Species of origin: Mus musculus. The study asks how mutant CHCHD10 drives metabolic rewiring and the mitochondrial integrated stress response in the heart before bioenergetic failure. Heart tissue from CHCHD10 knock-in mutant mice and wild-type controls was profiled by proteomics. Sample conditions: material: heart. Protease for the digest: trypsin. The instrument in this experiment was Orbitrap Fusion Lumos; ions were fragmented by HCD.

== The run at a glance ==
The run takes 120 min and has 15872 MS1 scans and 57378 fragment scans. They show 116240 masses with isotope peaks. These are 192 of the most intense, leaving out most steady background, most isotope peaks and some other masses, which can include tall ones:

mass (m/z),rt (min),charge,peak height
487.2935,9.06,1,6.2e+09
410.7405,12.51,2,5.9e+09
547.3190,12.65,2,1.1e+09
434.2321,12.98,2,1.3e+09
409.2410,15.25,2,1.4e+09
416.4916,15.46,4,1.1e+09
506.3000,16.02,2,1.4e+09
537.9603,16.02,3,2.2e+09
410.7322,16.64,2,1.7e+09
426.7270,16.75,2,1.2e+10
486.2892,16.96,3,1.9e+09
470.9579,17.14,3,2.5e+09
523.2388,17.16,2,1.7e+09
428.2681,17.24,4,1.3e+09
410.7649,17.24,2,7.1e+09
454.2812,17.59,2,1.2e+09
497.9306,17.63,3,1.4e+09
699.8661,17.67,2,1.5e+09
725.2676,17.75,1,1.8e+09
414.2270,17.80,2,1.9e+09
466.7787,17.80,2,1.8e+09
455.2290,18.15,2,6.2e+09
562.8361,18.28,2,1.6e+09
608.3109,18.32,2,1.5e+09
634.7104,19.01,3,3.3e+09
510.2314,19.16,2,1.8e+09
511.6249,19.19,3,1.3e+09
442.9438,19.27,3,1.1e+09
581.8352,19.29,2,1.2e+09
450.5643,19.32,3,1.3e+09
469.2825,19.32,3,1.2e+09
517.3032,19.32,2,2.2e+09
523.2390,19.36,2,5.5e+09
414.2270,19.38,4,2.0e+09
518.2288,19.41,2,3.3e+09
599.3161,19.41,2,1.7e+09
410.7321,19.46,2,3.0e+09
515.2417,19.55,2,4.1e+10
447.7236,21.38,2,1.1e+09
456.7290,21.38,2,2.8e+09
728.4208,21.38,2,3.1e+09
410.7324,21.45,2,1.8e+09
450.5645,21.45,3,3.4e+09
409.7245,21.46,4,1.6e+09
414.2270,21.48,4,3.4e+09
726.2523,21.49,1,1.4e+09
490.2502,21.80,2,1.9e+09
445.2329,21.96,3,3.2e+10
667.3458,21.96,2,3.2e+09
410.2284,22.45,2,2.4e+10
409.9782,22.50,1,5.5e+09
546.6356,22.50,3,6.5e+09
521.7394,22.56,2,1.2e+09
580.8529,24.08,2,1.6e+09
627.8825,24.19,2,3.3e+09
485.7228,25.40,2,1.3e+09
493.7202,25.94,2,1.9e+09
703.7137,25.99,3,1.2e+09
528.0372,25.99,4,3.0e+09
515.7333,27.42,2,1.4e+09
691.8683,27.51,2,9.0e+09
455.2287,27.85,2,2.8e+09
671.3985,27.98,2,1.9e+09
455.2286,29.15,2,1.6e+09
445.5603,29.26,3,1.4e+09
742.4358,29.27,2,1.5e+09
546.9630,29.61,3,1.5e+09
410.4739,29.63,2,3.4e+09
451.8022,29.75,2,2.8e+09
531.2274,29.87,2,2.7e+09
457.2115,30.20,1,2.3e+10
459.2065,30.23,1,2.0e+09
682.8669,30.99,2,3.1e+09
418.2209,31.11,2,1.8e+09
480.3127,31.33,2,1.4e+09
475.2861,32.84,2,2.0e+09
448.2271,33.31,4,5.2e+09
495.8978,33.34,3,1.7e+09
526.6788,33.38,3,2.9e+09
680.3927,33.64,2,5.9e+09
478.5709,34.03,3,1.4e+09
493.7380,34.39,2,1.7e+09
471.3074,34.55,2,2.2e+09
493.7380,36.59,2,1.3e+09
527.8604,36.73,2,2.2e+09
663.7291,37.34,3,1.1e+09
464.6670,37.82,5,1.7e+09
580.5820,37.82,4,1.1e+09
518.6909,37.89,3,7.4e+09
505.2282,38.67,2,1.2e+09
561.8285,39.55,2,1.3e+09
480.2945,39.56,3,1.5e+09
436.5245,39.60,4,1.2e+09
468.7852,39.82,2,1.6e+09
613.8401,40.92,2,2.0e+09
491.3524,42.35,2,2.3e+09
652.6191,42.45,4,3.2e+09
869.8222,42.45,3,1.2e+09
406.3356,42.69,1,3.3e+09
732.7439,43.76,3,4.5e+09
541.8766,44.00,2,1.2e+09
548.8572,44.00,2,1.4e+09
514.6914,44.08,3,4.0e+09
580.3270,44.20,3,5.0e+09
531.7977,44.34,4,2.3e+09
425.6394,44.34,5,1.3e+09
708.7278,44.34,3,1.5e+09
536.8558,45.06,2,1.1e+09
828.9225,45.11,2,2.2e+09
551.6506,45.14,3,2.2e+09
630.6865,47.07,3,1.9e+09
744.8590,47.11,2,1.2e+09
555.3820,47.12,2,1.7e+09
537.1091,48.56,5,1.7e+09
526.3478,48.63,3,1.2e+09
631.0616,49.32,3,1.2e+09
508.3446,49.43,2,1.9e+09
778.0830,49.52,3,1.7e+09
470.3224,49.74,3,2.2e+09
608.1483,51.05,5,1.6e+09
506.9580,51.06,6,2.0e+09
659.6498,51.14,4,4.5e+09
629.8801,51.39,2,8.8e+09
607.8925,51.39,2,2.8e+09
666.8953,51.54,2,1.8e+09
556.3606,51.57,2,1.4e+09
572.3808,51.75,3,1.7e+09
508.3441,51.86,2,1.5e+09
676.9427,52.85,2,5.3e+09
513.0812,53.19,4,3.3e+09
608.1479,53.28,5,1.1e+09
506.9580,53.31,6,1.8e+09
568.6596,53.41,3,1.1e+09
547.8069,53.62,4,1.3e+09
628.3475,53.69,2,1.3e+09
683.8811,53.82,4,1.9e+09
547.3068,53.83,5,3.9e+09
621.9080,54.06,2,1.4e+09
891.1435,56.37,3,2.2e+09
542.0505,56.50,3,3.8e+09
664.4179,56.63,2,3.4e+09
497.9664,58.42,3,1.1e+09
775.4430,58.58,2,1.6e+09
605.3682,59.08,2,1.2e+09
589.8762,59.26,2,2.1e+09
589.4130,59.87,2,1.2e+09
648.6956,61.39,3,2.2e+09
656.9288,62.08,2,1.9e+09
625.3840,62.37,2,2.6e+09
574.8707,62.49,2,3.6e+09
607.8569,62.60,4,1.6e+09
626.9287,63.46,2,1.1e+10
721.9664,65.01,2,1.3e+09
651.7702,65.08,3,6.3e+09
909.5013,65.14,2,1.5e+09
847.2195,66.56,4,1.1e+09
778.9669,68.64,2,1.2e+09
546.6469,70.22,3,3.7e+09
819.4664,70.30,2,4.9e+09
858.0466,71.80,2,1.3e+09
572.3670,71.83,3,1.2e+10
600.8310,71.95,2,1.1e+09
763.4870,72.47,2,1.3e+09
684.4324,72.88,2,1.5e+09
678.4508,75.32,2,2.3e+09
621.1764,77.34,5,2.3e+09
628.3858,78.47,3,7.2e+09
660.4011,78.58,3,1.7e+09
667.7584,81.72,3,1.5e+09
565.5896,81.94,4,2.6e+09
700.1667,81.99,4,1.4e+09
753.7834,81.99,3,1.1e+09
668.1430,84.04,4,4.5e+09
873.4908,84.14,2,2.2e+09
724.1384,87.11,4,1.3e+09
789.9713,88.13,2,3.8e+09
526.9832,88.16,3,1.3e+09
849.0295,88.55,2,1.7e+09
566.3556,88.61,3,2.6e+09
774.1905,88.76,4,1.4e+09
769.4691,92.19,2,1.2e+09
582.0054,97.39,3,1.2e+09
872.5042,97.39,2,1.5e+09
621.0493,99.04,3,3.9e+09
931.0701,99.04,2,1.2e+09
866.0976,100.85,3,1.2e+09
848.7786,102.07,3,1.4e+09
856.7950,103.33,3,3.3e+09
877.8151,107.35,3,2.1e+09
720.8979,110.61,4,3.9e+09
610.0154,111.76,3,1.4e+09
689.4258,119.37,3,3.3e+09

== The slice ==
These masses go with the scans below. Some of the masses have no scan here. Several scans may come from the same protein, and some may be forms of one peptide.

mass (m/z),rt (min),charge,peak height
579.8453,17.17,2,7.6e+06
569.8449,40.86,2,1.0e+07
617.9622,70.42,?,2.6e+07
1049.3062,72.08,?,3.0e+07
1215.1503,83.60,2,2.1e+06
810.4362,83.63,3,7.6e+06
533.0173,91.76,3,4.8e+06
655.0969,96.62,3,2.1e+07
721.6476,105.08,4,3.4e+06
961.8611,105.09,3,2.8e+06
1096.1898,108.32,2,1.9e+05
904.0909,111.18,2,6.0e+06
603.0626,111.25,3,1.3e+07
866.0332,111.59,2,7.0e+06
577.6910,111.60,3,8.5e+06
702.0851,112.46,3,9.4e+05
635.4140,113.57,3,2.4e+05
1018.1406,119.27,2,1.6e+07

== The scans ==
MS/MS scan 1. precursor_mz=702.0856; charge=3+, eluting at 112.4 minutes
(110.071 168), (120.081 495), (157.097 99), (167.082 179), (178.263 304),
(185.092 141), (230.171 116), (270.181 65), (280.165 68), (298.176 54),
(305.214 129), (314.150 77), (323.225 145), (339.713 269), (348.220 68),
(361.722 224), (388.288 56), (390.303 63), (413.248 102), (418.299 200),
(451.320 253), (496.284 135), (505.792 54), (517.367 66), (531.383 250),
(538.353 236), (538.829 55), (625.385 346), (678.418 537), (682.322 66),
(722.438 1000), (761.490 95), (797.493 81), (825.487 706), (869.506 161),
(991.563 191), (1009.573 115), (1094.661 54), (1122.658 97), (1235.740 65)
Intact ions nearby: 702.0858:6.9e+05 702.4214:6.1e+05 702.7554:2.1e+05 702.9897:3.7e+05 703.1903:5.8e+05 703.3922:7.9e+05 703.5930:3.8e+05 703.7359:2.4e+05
Annotated peaks:
mz,ion
451.32,y1 +K[TMTpro]
538.35,y2 +S
625.39,y3 +S
722.44,y4 +P
361.72,y4(2+)
869.51,y5 +F
418.30,b1 +[TMTpro]-I
531.38,b2 +I
678.42,b3 +M[Oxidation]
825.49,b4 +F
1009.57,b6 +PS
1122.66,b7 +I
1235.74,b8 +L
761.49,b4-64
991.56,b6-18
390.30,a1
797.49,a4
1094.66,a7
157.10,internal-PS-28
167.08,internal-PS-18
185.09,internal-PS
280.17,internal-PSI-18
298.18,internal-PSI
120.08,immonium F
305.21,intact tag
Assignment: [TMTpro]-IIM[Oxidation]FPSILFPSSK[TMTpro] (confidence 99%)

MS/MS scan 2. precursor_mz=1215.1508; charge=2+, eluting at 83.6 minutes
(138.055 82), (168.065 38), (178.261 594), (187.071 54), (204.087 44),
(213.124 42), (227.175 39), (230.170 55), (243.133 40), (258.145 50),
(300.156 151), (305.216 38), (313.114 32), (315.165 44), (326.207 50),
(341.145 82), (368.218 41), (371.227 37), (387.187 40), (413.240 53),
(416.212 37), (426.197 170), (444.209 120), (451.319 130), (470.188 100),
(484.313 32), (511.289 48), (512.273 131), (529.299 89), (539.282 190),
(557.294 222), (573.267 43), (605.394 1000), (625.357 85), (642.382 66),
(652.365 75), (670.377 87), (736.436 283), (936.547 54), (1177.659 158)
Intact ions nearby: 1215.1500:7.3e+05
Annotated peaks:
mz,ion
451.32,y1 +K[TMTpro]
605.39,y3 +PG
736.44,y4 +M
936.55,y6 +SI
1177.66,y9 +PGS
258.15,b3 +SGL
315.17,b4 +G
444.21,b5 +E
557.29,b6 +L
670.38,b7 +I
426.20,b5-18
539.28,b6-18
652.37,b7-18
416.21,a5
529.30,a6
642.38,a7
187.07,internal-GE
227.18,internal-LI
243.13,internal-EL
300.16,internal-LGE
341.15,internal-PEN
413.24,internal-LGEL
470.19,internal-PENE
573.27,internal-PGSSIM
305.22,intact tag
Assignment: SGLGELILPENEPGSSIMPGK[TMTpro] (confidence 99%)

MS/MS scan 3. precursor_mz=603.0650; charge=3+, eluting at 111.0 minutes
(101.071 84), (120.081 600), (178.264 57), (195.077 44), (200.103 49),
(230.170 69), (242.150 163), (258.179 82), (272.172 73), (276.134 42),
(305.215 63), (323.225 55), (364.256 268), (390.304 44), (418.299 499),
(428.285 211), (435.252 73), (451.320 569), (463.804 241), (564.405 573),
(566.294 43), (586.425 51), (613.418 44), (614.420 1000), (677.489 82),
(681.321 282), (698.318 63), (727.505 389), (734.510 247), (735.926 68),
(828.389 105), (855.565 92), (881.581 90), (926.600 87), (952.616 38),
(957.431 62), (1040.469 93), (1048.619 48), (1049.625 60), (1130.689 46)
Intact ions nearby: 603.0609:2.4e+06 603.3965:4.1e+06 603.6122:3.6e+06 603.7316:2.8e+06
Annotated peaks:
mz,ion
451.32,y1 +K[TMTpro]
564.41,y2 +L
677.49,y3 +I
734.51,y4 +G
881.58,y5 +F
952.62,y6 +A
418.30,b1 +[TMTpro]-I
614.42,b3 +PV
727.51,b4 +I
855.57,b5 +Q
926.60,b6 +A
1130.69,b8 +FG
390.30,a1
586.43,a3
200.10,internal-QA
242.15,internal-IQ
276.13,internal-AFG
101.07,immonium Q
120.08,immonium F
305.22,intact tag
Assignment: [TMTpro]-IPVIQAFGILK[TMTpro] (confidence 99%)

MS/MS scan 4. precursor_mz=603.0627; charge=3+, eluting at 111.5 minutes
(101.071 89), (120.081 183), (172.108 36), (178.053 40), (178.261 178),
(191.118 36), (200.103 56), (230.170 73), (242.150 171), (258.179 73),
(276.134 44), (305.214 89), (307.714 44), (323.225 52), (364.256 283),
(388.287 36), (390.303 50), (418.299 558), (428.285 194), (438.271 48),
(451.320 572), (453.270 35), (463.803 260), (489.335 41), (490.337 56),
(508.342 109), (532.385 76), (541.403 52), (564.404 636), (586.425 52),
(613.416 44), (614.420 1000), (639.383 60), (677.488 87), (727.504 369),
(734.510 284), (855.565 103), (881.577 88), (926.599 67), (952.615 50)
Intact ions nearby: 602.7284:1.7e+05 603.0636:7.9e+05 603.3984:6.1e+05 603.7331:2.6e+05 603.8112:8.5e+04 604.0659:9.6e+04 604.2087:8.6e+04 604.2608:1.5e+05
The same precursor as scan 3. Shared peaks include that scan's b5, b6, y1, y2, y3, y4, y5 and y6.
Annotated peaks:
mz,ion
451.32,y1 +K[TMTpro]
564.40,y2 +L
677.49,y3 +I
734.51,y4 +G
881.58,y5 +F
952.62,y6 +A
418.30,b1 +[TMTpro]-I
614.42,b3 +PV
727.50,b4 +I
855.57,b5 +Q
926.60,b6 +A
390.30,a1
586.43,a3
172.11,internal-QA-28
200.10,internal-QA
242.15,internal-IQ
276.13,internal-AFG
438.27,internal-PVIQ
101.07,immonium Q
120.08,immonium F
305.21,intact tag
Assignment: [TMTpro]-IPVIQAFGILK[TMTpro] (confidence 99%)

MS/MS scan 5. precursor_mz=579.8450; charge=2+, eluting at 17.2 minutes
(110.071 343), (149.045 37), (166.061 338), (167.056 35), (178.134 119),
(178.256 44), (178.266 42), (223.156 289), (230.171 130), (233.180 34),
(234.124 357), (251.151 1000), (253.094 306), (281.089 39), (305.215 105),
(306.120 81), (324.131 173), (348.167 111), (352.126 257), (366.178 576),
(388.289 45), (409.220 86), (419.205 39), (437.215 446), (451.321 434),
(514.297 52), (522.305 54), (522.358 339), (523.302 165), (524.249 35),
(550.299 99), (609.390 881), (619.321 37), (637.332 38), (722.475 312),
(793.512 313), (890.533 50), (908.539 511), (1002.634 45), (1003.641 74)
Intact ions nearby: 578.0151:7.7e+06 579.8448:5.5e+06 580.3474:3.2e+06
Annotated peaks:
mz,ion
451.32,y1 +K[TMTpro]
522.36,y2 +A
609.39,y3 +S
722.48,y4 +L
793.51,y5 +A
908.54,y6 +D
523.30,y7(2+) +H
251.15,b2 +LH
366.18,b3 +D
437.22,b4 +A
550.30,b5 +L
637.33,b6 +S
890.53,y6-18
514.30,y7-18(2+)
348.17,b3-18
419.21,b4-18
619.32,b6-18
223.16,a2
409.22,a4
522.31,a5
253.09,internal-HD
324.13,internal-HDA
110.07,immonium H
305.22,intact tag
Assignment: LHDALSAK[TMTpro] (confidence 99%)

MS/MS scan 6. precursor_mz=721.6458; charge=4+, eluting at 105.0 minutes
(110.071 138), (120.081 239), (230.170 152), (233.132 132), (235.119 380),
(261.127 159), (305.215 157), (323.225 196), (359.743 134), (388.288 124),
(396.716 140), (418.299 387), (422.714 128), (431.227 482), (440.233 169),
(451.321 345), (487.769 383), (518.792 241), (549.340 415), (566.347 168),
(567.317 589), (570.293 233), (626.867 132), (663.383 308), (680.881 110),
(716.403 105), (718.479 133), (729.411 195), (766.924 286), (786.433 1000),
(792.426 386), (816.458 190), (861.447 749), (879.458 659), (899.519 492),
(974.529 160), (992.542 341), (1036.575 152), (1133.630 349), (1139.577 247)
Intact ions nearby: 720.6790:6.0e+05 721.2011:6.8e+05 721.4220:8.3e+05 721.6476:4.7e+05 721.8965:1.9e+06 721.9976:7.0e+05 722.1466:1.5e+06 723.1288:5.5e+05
Annotated peaks:
mz,ion
451.32,y1 +K[TMTpro]
566.35,y2 +D
729.41,y3 +Y
786.43,y4 +G
899.52,y5 +I
1036.58,y6 +H
518.79,y6(2+)
1133.63,y7 +P
567.32,y7(2+)
680.88,y9(2+) +LN
716.40,y10(2+) +A
766.92,y11(2+) +T
816.46,y12(2+) +V
418.30,b1 +[TMTpro]-L
549.34,b2 +M
663.38,b3 +N
792.43,b4 +E
879.46,b5 +S
992.54,b6 +L
1139.58,b7 +M[Oxidation]
861.45,b5-18
974.53,b6-18
233.13,internal-LM[Oxidation]-28
235.12,internal-PH
261.13,internal-LM[Oxidation]
110.07,immonium H
305.22,intact tag
Assignment: [TMTpro]-LMNESLM[Oxidation]LVTALNPHIGYDK[TMTpro] (confidence 99%)

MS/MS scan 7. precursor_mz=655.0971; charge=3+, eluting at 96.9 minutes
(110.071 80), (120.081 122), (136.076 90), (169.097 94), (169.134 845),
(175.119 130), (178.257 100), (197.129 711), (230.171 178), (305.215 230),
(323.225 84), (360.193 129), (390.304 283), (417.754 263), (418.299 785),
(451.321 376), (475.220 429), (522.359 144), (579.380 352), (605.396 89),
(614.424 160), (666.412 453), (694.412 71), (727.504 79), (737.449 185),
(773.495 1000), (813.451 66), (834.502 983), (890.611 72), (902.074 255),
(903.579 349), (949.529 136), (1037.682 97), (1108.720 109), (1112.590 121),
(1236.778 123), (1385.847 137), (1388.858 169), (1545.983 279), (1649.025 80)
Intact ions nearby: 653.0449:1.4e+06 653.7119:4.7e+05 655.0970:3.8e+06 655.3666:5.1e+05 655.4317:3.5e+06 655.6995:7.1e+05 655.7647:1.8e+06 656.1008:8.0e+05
Compared with scan 3, this peptide measures about 156.10 Da heavier. The peaks in common include scan 3's b1, b3 and b4. Shifted by that mass: that scan's y4 to 890.61 (y5 here), y5 to 1037.68 (y6 here), y6 to 1108.72 (y7 here).
Annotated peaks:
mz,ion
175.12,y1 +R
890.61,y5
1037.68,y6 +F
1108.72,y7 +A
1236.78,y8 +Q
1545.98,y11 +PVI
773.50,y11(2+)
418.30,b1 +[TMTpro]-I
614.42,b3 +PV
727.50,b4 +I
390.30,a1
120.08,immonium F
305.22,intact tag
Assignment: [TMTpro]-IPVIQAFGILK[TMTpro]R (confidence 99%)

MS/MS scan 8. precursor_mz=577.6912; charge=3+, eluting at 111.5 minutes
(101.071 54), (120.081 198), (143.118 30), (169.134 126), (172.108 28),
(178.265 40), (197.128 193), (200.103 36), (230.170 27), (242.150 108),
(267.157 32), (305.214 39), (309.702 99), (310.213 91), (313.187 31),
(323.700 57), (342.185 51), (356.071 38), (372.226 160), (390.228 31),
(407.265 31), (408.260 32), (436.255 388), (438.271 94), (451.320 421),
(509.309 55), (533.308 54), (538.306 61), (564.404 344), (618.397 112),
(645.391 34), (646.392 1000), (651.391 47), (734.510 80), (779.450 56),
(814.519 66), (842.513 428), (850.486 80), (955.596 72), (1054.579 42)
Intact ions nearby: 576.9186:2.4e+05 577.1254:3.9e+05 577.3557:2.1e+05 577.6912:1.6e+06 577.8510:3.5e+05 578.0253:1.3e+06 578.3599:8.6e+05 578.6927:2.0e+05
Compared with scan 4, this peptide measures about 76.11 Da lighter. Shared peaks include scan 4's y1, y2 and y4. Shifted by that mass: that scan's b1 to 342.19 (b3 here), b3 to 538.31 (b5 here), b4 to 651.39 (b6 here), b5 to 779.45 (b7 here), b6 to 850.49 (b8 here).
Annotated peaks:
mz,ion
451.32,y1 +K[TMTpro]
564.40,y2 +L
734.51,y4 +GI
342.19,b3 +MPI
538.31,b5 +PV
651.39,b6 +I
779.45,b7 +Q
850.49,b8 +A
1054.58,b10 +FG
310.21,internal-IPV
313.19,internal-IQA
407.27,internal-PIPV
438.27,internal-PVIQ
509.31,internal-PVIQA
101.07,immonium Q
120.08,immonium F
305.21,intact tag
Assignment: MPIPVIQAFGILK[TMTpro] (confidence 99%)

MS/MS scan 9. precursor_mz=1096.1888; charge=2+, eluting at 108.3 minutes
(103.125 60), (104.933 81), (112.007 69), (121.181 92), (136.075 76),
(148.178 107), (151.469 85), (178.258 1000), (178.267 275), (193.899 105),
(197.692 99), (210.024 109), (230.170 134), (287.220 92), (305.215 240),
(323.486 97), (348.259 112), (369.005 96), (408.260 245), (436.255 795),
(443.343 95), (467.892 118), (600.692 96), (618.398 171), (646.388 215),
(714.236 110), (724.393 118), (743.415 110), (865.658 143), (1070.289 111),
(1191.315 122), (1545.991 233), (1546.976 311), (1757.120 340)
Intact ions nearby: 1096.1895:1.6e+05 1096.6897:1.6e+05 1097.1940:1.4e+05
Annotated peaks:
mz,ion
1545.99,y11
436.26,b1 +[TMTpro]-M
646.39,b3 +PI
408.26,a1
618.40,a3
305.22,intact tag
Assignment: [TMTpro]-MPIPVIQAFGILK[TMTpro]R (confidence 60%) / other (confidence 40%)

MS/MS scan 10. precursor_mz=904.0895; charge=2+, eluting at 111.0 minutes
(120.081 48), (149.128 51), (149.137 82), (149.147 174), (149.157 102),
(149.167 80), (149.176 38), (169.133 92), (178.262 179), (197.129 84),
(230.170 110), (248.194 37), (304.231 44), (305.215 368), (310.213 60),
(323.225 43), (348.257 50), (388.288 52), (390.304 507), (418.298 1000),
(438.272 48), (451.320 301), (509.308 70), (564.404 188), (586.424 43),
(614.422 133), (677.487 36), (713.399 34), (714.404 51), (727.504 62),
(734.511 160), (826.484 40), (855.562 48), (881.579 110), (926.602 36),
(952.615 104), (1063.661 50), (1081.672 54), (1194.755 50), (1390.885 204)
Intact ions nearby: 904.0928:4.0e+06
The same neutral mass as scan 4, at another charge and at about the same time. Shared peaks include scan 4's b5, b6, y1, y2, y3, y4, y5 and y6.
Annotated peaks:
mz,ion
451.32,y1 +K[TMTpro]
564.40,y2 +L
677.49,y3 +I
734.51,y4 +G
881.58,y5 +F
952.62,y6 +A
418.30,b1 +[TMTpro]-I
614.42,b3 +PV
727.50,b4 +I
855.56,b5 +Q
926.60,b6 +A
390.30,a1
586.42,a3
169.13,internal-PV-28
197.13,internal-PV
310.21,internal-PVI
438.27,internal-PVIQ
509.31,internal-PVIQA
120.08,immonium F
305.22,intact tag
Assignment: [TMTpro]-IPVIQAFGILK[TMTpro] (confidence 99%)

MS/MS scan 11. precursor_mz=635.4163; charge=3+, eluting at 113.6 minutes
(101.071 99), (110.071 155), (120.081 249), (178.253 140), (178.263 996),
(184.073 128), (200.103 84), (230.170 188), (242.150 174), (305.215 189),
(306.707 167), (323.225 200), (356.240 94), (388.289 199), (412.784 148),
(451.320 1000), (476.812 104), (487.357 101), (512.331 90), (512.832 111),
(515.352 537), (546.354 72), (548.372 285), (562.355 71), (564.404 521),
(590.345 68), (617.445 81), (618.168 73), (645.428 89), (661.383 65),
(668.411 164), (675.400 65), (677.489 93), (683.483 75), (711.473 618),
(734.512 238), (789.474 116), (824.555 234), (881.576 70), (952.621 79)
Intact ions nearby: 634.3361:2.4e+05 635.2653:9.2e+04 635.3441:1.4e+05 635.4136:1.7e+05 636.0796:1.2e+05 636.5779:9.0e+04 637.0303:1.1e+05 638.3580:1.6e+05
Compared with scan 3, the neutral mass is about 97.05 Da heavier. Recurring here: scan 3's y1, y2, y3, y4 and y5. Moved by the same mass: that scan's b1 to 515.35 (b2 here), b3 to 711.47 (b4 here), b4 to 824.56 (b5 here), b5 to 952.62 (b6 here).
Annotated peaks:
mz,ion
451.32,y1 +K[TMTpro]
564.40,y2 +L
677.49,y3 +I
734.51,y4 +G
881.58,y5 +F
476.81,y6(2+) +A
515.35,b2 +[TMTpro]-PI
711.47,b4 +PV
824.56,b5 +I
952.62,b6 +Q
487.36,a2
683.48,a4
200.10,internal-QA
242.15,internal-IQ
101.07,immonium Q
120.08,immonium F
305.22,intact tag
Assignment: [TMTpro]-PIPVIQAFGILK[TMTpro] (confidence 99%)

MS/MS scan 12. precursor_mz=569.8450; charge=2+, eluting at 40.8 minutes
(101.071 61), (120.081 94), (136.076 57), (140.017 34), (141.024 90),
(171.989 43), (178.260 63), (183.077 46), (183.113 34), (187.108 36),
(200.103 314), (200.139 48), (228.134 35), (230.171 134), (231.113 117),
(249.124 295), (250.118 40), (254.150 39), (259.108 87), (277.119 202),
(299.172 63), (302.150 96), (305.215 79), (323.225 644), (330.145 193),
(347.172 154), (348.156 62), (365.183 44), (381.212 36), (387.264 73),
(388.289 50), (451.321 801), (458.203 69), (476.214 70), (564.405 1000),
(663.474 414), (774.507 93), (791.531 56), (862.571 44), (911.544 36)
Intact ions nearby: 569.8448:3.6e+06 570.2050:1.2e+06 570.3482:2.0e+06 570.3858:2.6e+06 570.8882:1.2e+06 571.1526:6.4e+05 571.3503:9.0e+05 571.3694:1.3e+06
Annotated peaks:
mz,ion
451.32,y1 +K[TMTpro]
564.41,y2 +I
663.47,y3 +V
791.53,y4 +Q
862.57,y5 +A
277.12,b2 +EF
348.16,b3 +A
476.21,b4 +Q
774.51,y4-17
259.11,b2-18
330.15,b3-18
458.20,b4-18
249.12,a2
200.10,internal-AQ
200.14,internal-QV-28
228.13,internal-QV
299.17,internal-AQV
347.17,internal-FAQ
101.07,immonium Q
120.08,immonium F
305.22,intact tag
Assignment: EFAQVIK[TMTpro] (confidence 99%)

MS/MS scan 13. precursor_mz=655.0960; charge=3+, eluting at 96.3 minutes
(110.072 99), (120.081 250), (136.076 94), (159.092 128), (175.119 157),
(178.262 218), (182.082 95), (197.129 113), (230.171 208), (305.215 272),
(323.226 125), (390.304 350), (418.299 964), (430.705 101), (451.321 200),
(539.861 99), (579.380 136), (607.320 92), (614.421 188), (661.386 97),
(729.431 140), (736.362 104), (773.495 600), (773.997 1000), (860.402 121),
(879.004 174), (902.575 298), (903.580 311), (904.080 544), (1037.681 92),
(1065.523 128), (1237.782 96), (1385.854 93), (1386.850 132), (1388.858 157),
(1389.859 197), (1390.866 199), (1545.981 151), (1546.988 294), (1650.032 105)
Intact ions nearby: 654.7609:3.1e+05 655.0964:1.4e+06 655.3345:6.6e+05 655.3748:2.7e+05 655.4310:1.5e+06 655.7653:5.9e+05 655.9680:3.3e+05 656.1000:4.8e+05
Same precursor as scan 7. The peaks in common include scan 7's b1, b3, y1, y6, y11 and y11(2+).
Annotated peaks:
mz,ion
175.12,y1 +R
1037.68,y6
1545.98,y11
773.50,y11(2+)
418.30,b1 +[TMTpro]-I
614.42,b3 +PV
390.30,a1
120.08,immonium F
305.22,intact tag
774.00,y11(2+) isotope
Assignment: [TMTpro]-IPVIQAFGILK[TMTpro]R (confidence 55%) / other (confidence 45%)

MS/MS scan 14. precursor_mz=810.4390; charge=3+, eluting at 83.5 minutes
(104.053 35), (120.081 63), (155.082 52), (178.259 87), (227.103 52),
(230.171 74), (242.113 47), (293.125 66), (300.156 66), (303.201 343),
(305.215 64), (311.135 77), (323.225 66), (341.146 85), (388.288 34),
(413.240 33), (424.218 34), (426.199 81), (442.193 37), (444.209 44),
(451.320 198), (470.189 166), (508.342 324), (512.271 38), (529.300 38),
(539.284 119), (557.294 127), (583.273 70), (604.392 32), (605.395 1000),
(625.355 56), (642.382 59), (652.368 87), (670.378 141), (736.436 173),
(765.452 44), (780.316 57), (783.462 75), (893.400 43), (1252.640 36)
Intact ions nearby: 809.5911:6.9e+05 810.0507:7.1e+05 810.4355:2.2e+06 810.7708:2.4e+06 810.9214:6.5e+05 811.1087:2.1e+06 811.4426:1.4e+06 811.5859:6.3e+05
The same neutral mass as scan 2, in a different charge state and at about the same time. The peaks in common include that scan's b5, b6, b7, y1, y3 and y4.
Annotated peaks:
mz,ion
451.32,y1 +K[TMTpro]
508.34,y2 +G
605.40,y3 +P
303.20,y3(2+)
736.44,y4 +M
444.21,b5
557.29,b6 +L
670.38,b7 +I
783.46,b8 +L
1252.64,b12
426.20,b5-18
539.28,b6-18
652.37,b7-18
765.45,b8-18
529.30,a6
642.38,a7
155.08,internal-PG
227.10,internal-PE
242.11,internal-PGS
300.16,internal-LGE
341.15,internal-PEN
413.24,internal-LGEL
470.19,internal-PENE
104.05,immonium M
305.22,intact tag
Assignment: SGLGELILPENEPGSSIMPGK[TMTpro] (confidence 90%)

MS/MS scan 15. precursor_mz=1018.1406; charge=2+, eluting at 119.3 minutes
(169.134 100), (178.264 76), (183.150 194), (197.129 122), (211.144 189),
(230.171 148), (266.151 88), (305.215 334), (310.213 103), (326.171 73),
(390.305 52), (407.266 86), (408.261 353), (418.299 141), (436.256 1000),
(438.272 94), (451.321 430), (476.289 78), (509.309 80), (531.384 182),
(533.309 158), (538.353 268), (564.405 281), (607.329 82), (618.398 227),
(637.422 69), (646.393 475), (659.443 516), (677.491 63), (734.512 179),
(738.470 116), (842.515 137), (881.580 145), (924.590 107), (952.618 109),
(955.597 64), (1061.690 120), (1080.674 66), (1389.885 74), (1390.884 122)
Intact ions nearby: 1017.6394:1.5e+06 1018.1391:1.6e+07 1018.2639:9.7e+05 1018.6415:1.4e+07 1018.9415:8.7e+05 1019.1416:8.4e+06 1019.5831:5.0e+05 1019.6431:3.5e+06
Against scan 8, the neutral mass is about 304.21 Da heavier. Shared peaks include that scan's y1, y2 and y4. Shifted by that mass: scan 8's b3 to 646.39, b5 to 842.52, b6 to 955.60.
Annotated peaks:
mz,ion
451.32,y1 +K[TMTpro]
564.41,y2 +L
677.49,y3 +I
734.51,y4 +G
881.58,y5 +F
952.62,y6 +A
1080.67,y7 +Q
1389.89,y10 +PVI
436.26,b1 +[TMTpro]-M
533.31,b2 +P
646.39,b3 +I
842.52,b5 +PV
955.60,b6 +I
408.26,a1
618.40,a3
169.13,internal-PV-28
183.15,internal-PI-28
197.13,internal-PV
211.14,internal-PI
310.21,internal-IPV
407.27,internal-PIPV
438.27,internal-PVIQ
509.31,internal-PVIQA
305.22,intact tag
1390.88,y10 isotope
Assignment: [TMTpro]-MPIPVIQAFGILK[TMTpro] (confidence 99%)

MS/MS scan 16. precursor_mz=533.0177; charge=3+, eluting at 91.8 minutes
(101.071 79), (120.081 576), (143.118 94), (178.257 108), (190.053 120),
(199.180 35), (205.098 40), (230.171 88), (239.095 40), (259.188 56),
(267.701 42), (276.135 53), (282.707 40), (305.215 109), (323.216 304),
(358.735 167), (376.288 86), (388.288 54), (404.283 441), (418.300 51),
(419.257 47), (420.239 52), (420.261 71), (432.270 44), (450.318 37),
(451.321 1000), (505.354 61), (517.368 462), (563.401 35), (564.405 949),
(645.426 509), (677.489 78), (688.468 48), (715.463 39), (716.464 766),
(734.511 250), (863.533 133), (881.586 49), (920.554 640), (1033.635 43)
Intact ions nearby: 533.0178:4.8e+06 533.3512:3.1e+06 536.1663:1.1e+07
Relative to scan 8, the neutral mass is about 134.02 Da lighter. Shared peaks include that scan's y1, y2 and y4. Moved by the same mass: that scan's b5 to 404.28 (b1 here), b6 to 517.37 (b2 here), b7 to 645.43 (b3 here), b8 to 716.46 (b4 here), b10 to 920.55 (b6 here).
Annotated peaks:
mz,ion
451.32,y1 +K[TMTpro]
564.41,y2 +L
282.71,y2(2+)
677.49,y3 +I
734.51,y4 +G
881.59,y5 +F
404.28,b1 +[TMTpro]-V
517.37,b2 +I
645.43,b3 +Q
716.46,b4 +A
863.53,b5 +F
920.55,b6 +G
1033.64,b7 +I
376.29,a1
688.47,a4
205.10,internal-FG
276.14,internal-AFG
101.07,immonium Q
120.08,immonium F
305.22,intact tag
Assignment: [TMTpro]-VIQAFGILK[TMTpro] (confidence 99%)

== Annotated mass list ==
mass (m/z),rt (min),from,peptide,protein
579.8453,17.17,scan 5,LHDALSAK[TMTpro],Fh
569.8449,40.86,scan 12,EFAQVIK[TMTpro],Fh
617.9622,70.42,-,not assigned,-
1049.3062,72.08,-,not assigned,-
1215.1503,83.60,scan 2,SGLGELILPENEPGSSIMPGK[TMTpro],Fh
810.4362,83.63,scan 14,SGLGELILPENEPGSSIMPGK[TMTpro],Fh
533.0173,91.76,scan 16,[TMTpro]-VIQAFGILK[TMTpro],Fh
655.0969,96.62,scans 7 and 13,[TMTpro]-IPVIQAFGILK[TMTpro]R,Fh
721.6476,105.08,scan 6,[TMTpro]-LMNESLM[Oxidation]LVTALNPHIGYDK[TMTpro],Fh
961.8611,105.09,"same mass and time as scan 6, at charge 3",[TMTpro]-LMNESLM[Oxidation]LVTALNPHIGYDK[TMTpro],Fh
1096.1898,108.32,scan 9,[TMTpro]-MPIPVIQAFGILK[TMTpro]R (uncertain),"Fh, if the peptide is right"
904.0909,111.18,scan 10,[TMTpro]-IPVIQAFGILK[TMTpro],Fh
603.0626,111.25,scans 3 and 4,[TMTpro]-IPVIQAFGILK[TMTpro],Fh
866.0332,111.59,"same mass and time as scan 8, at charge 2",MPIPVIQAFGILK[TMTpro],Fh
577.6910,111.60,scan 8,MPIPVIQAFGILK[TMTpro],Fh
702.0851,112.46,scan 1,[TMTpro]-IIM[Oxidation]FPSILFPSSK[TMTpro],Mtatp6
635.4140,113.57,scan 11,[TMTpro]-PIPVIQAFGILK[TMTpro],Fh
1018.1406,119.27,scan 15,[TMTpro]-MPIPVIQAFGILK[TMTpro],Fh

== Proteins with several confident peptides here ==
- Scans 2, 3, 4, 5, 6, 7, 8, 10, 11, 12, 14, 15 and 16: 9 peptides of Fumarate hydratase, mitochondrial (Fh, P97807). These scans cover residues 85-98, 211-218, 221-227, 348-368 and 445-464 of its 507 residues. Scans 9 and 13 may belong here too.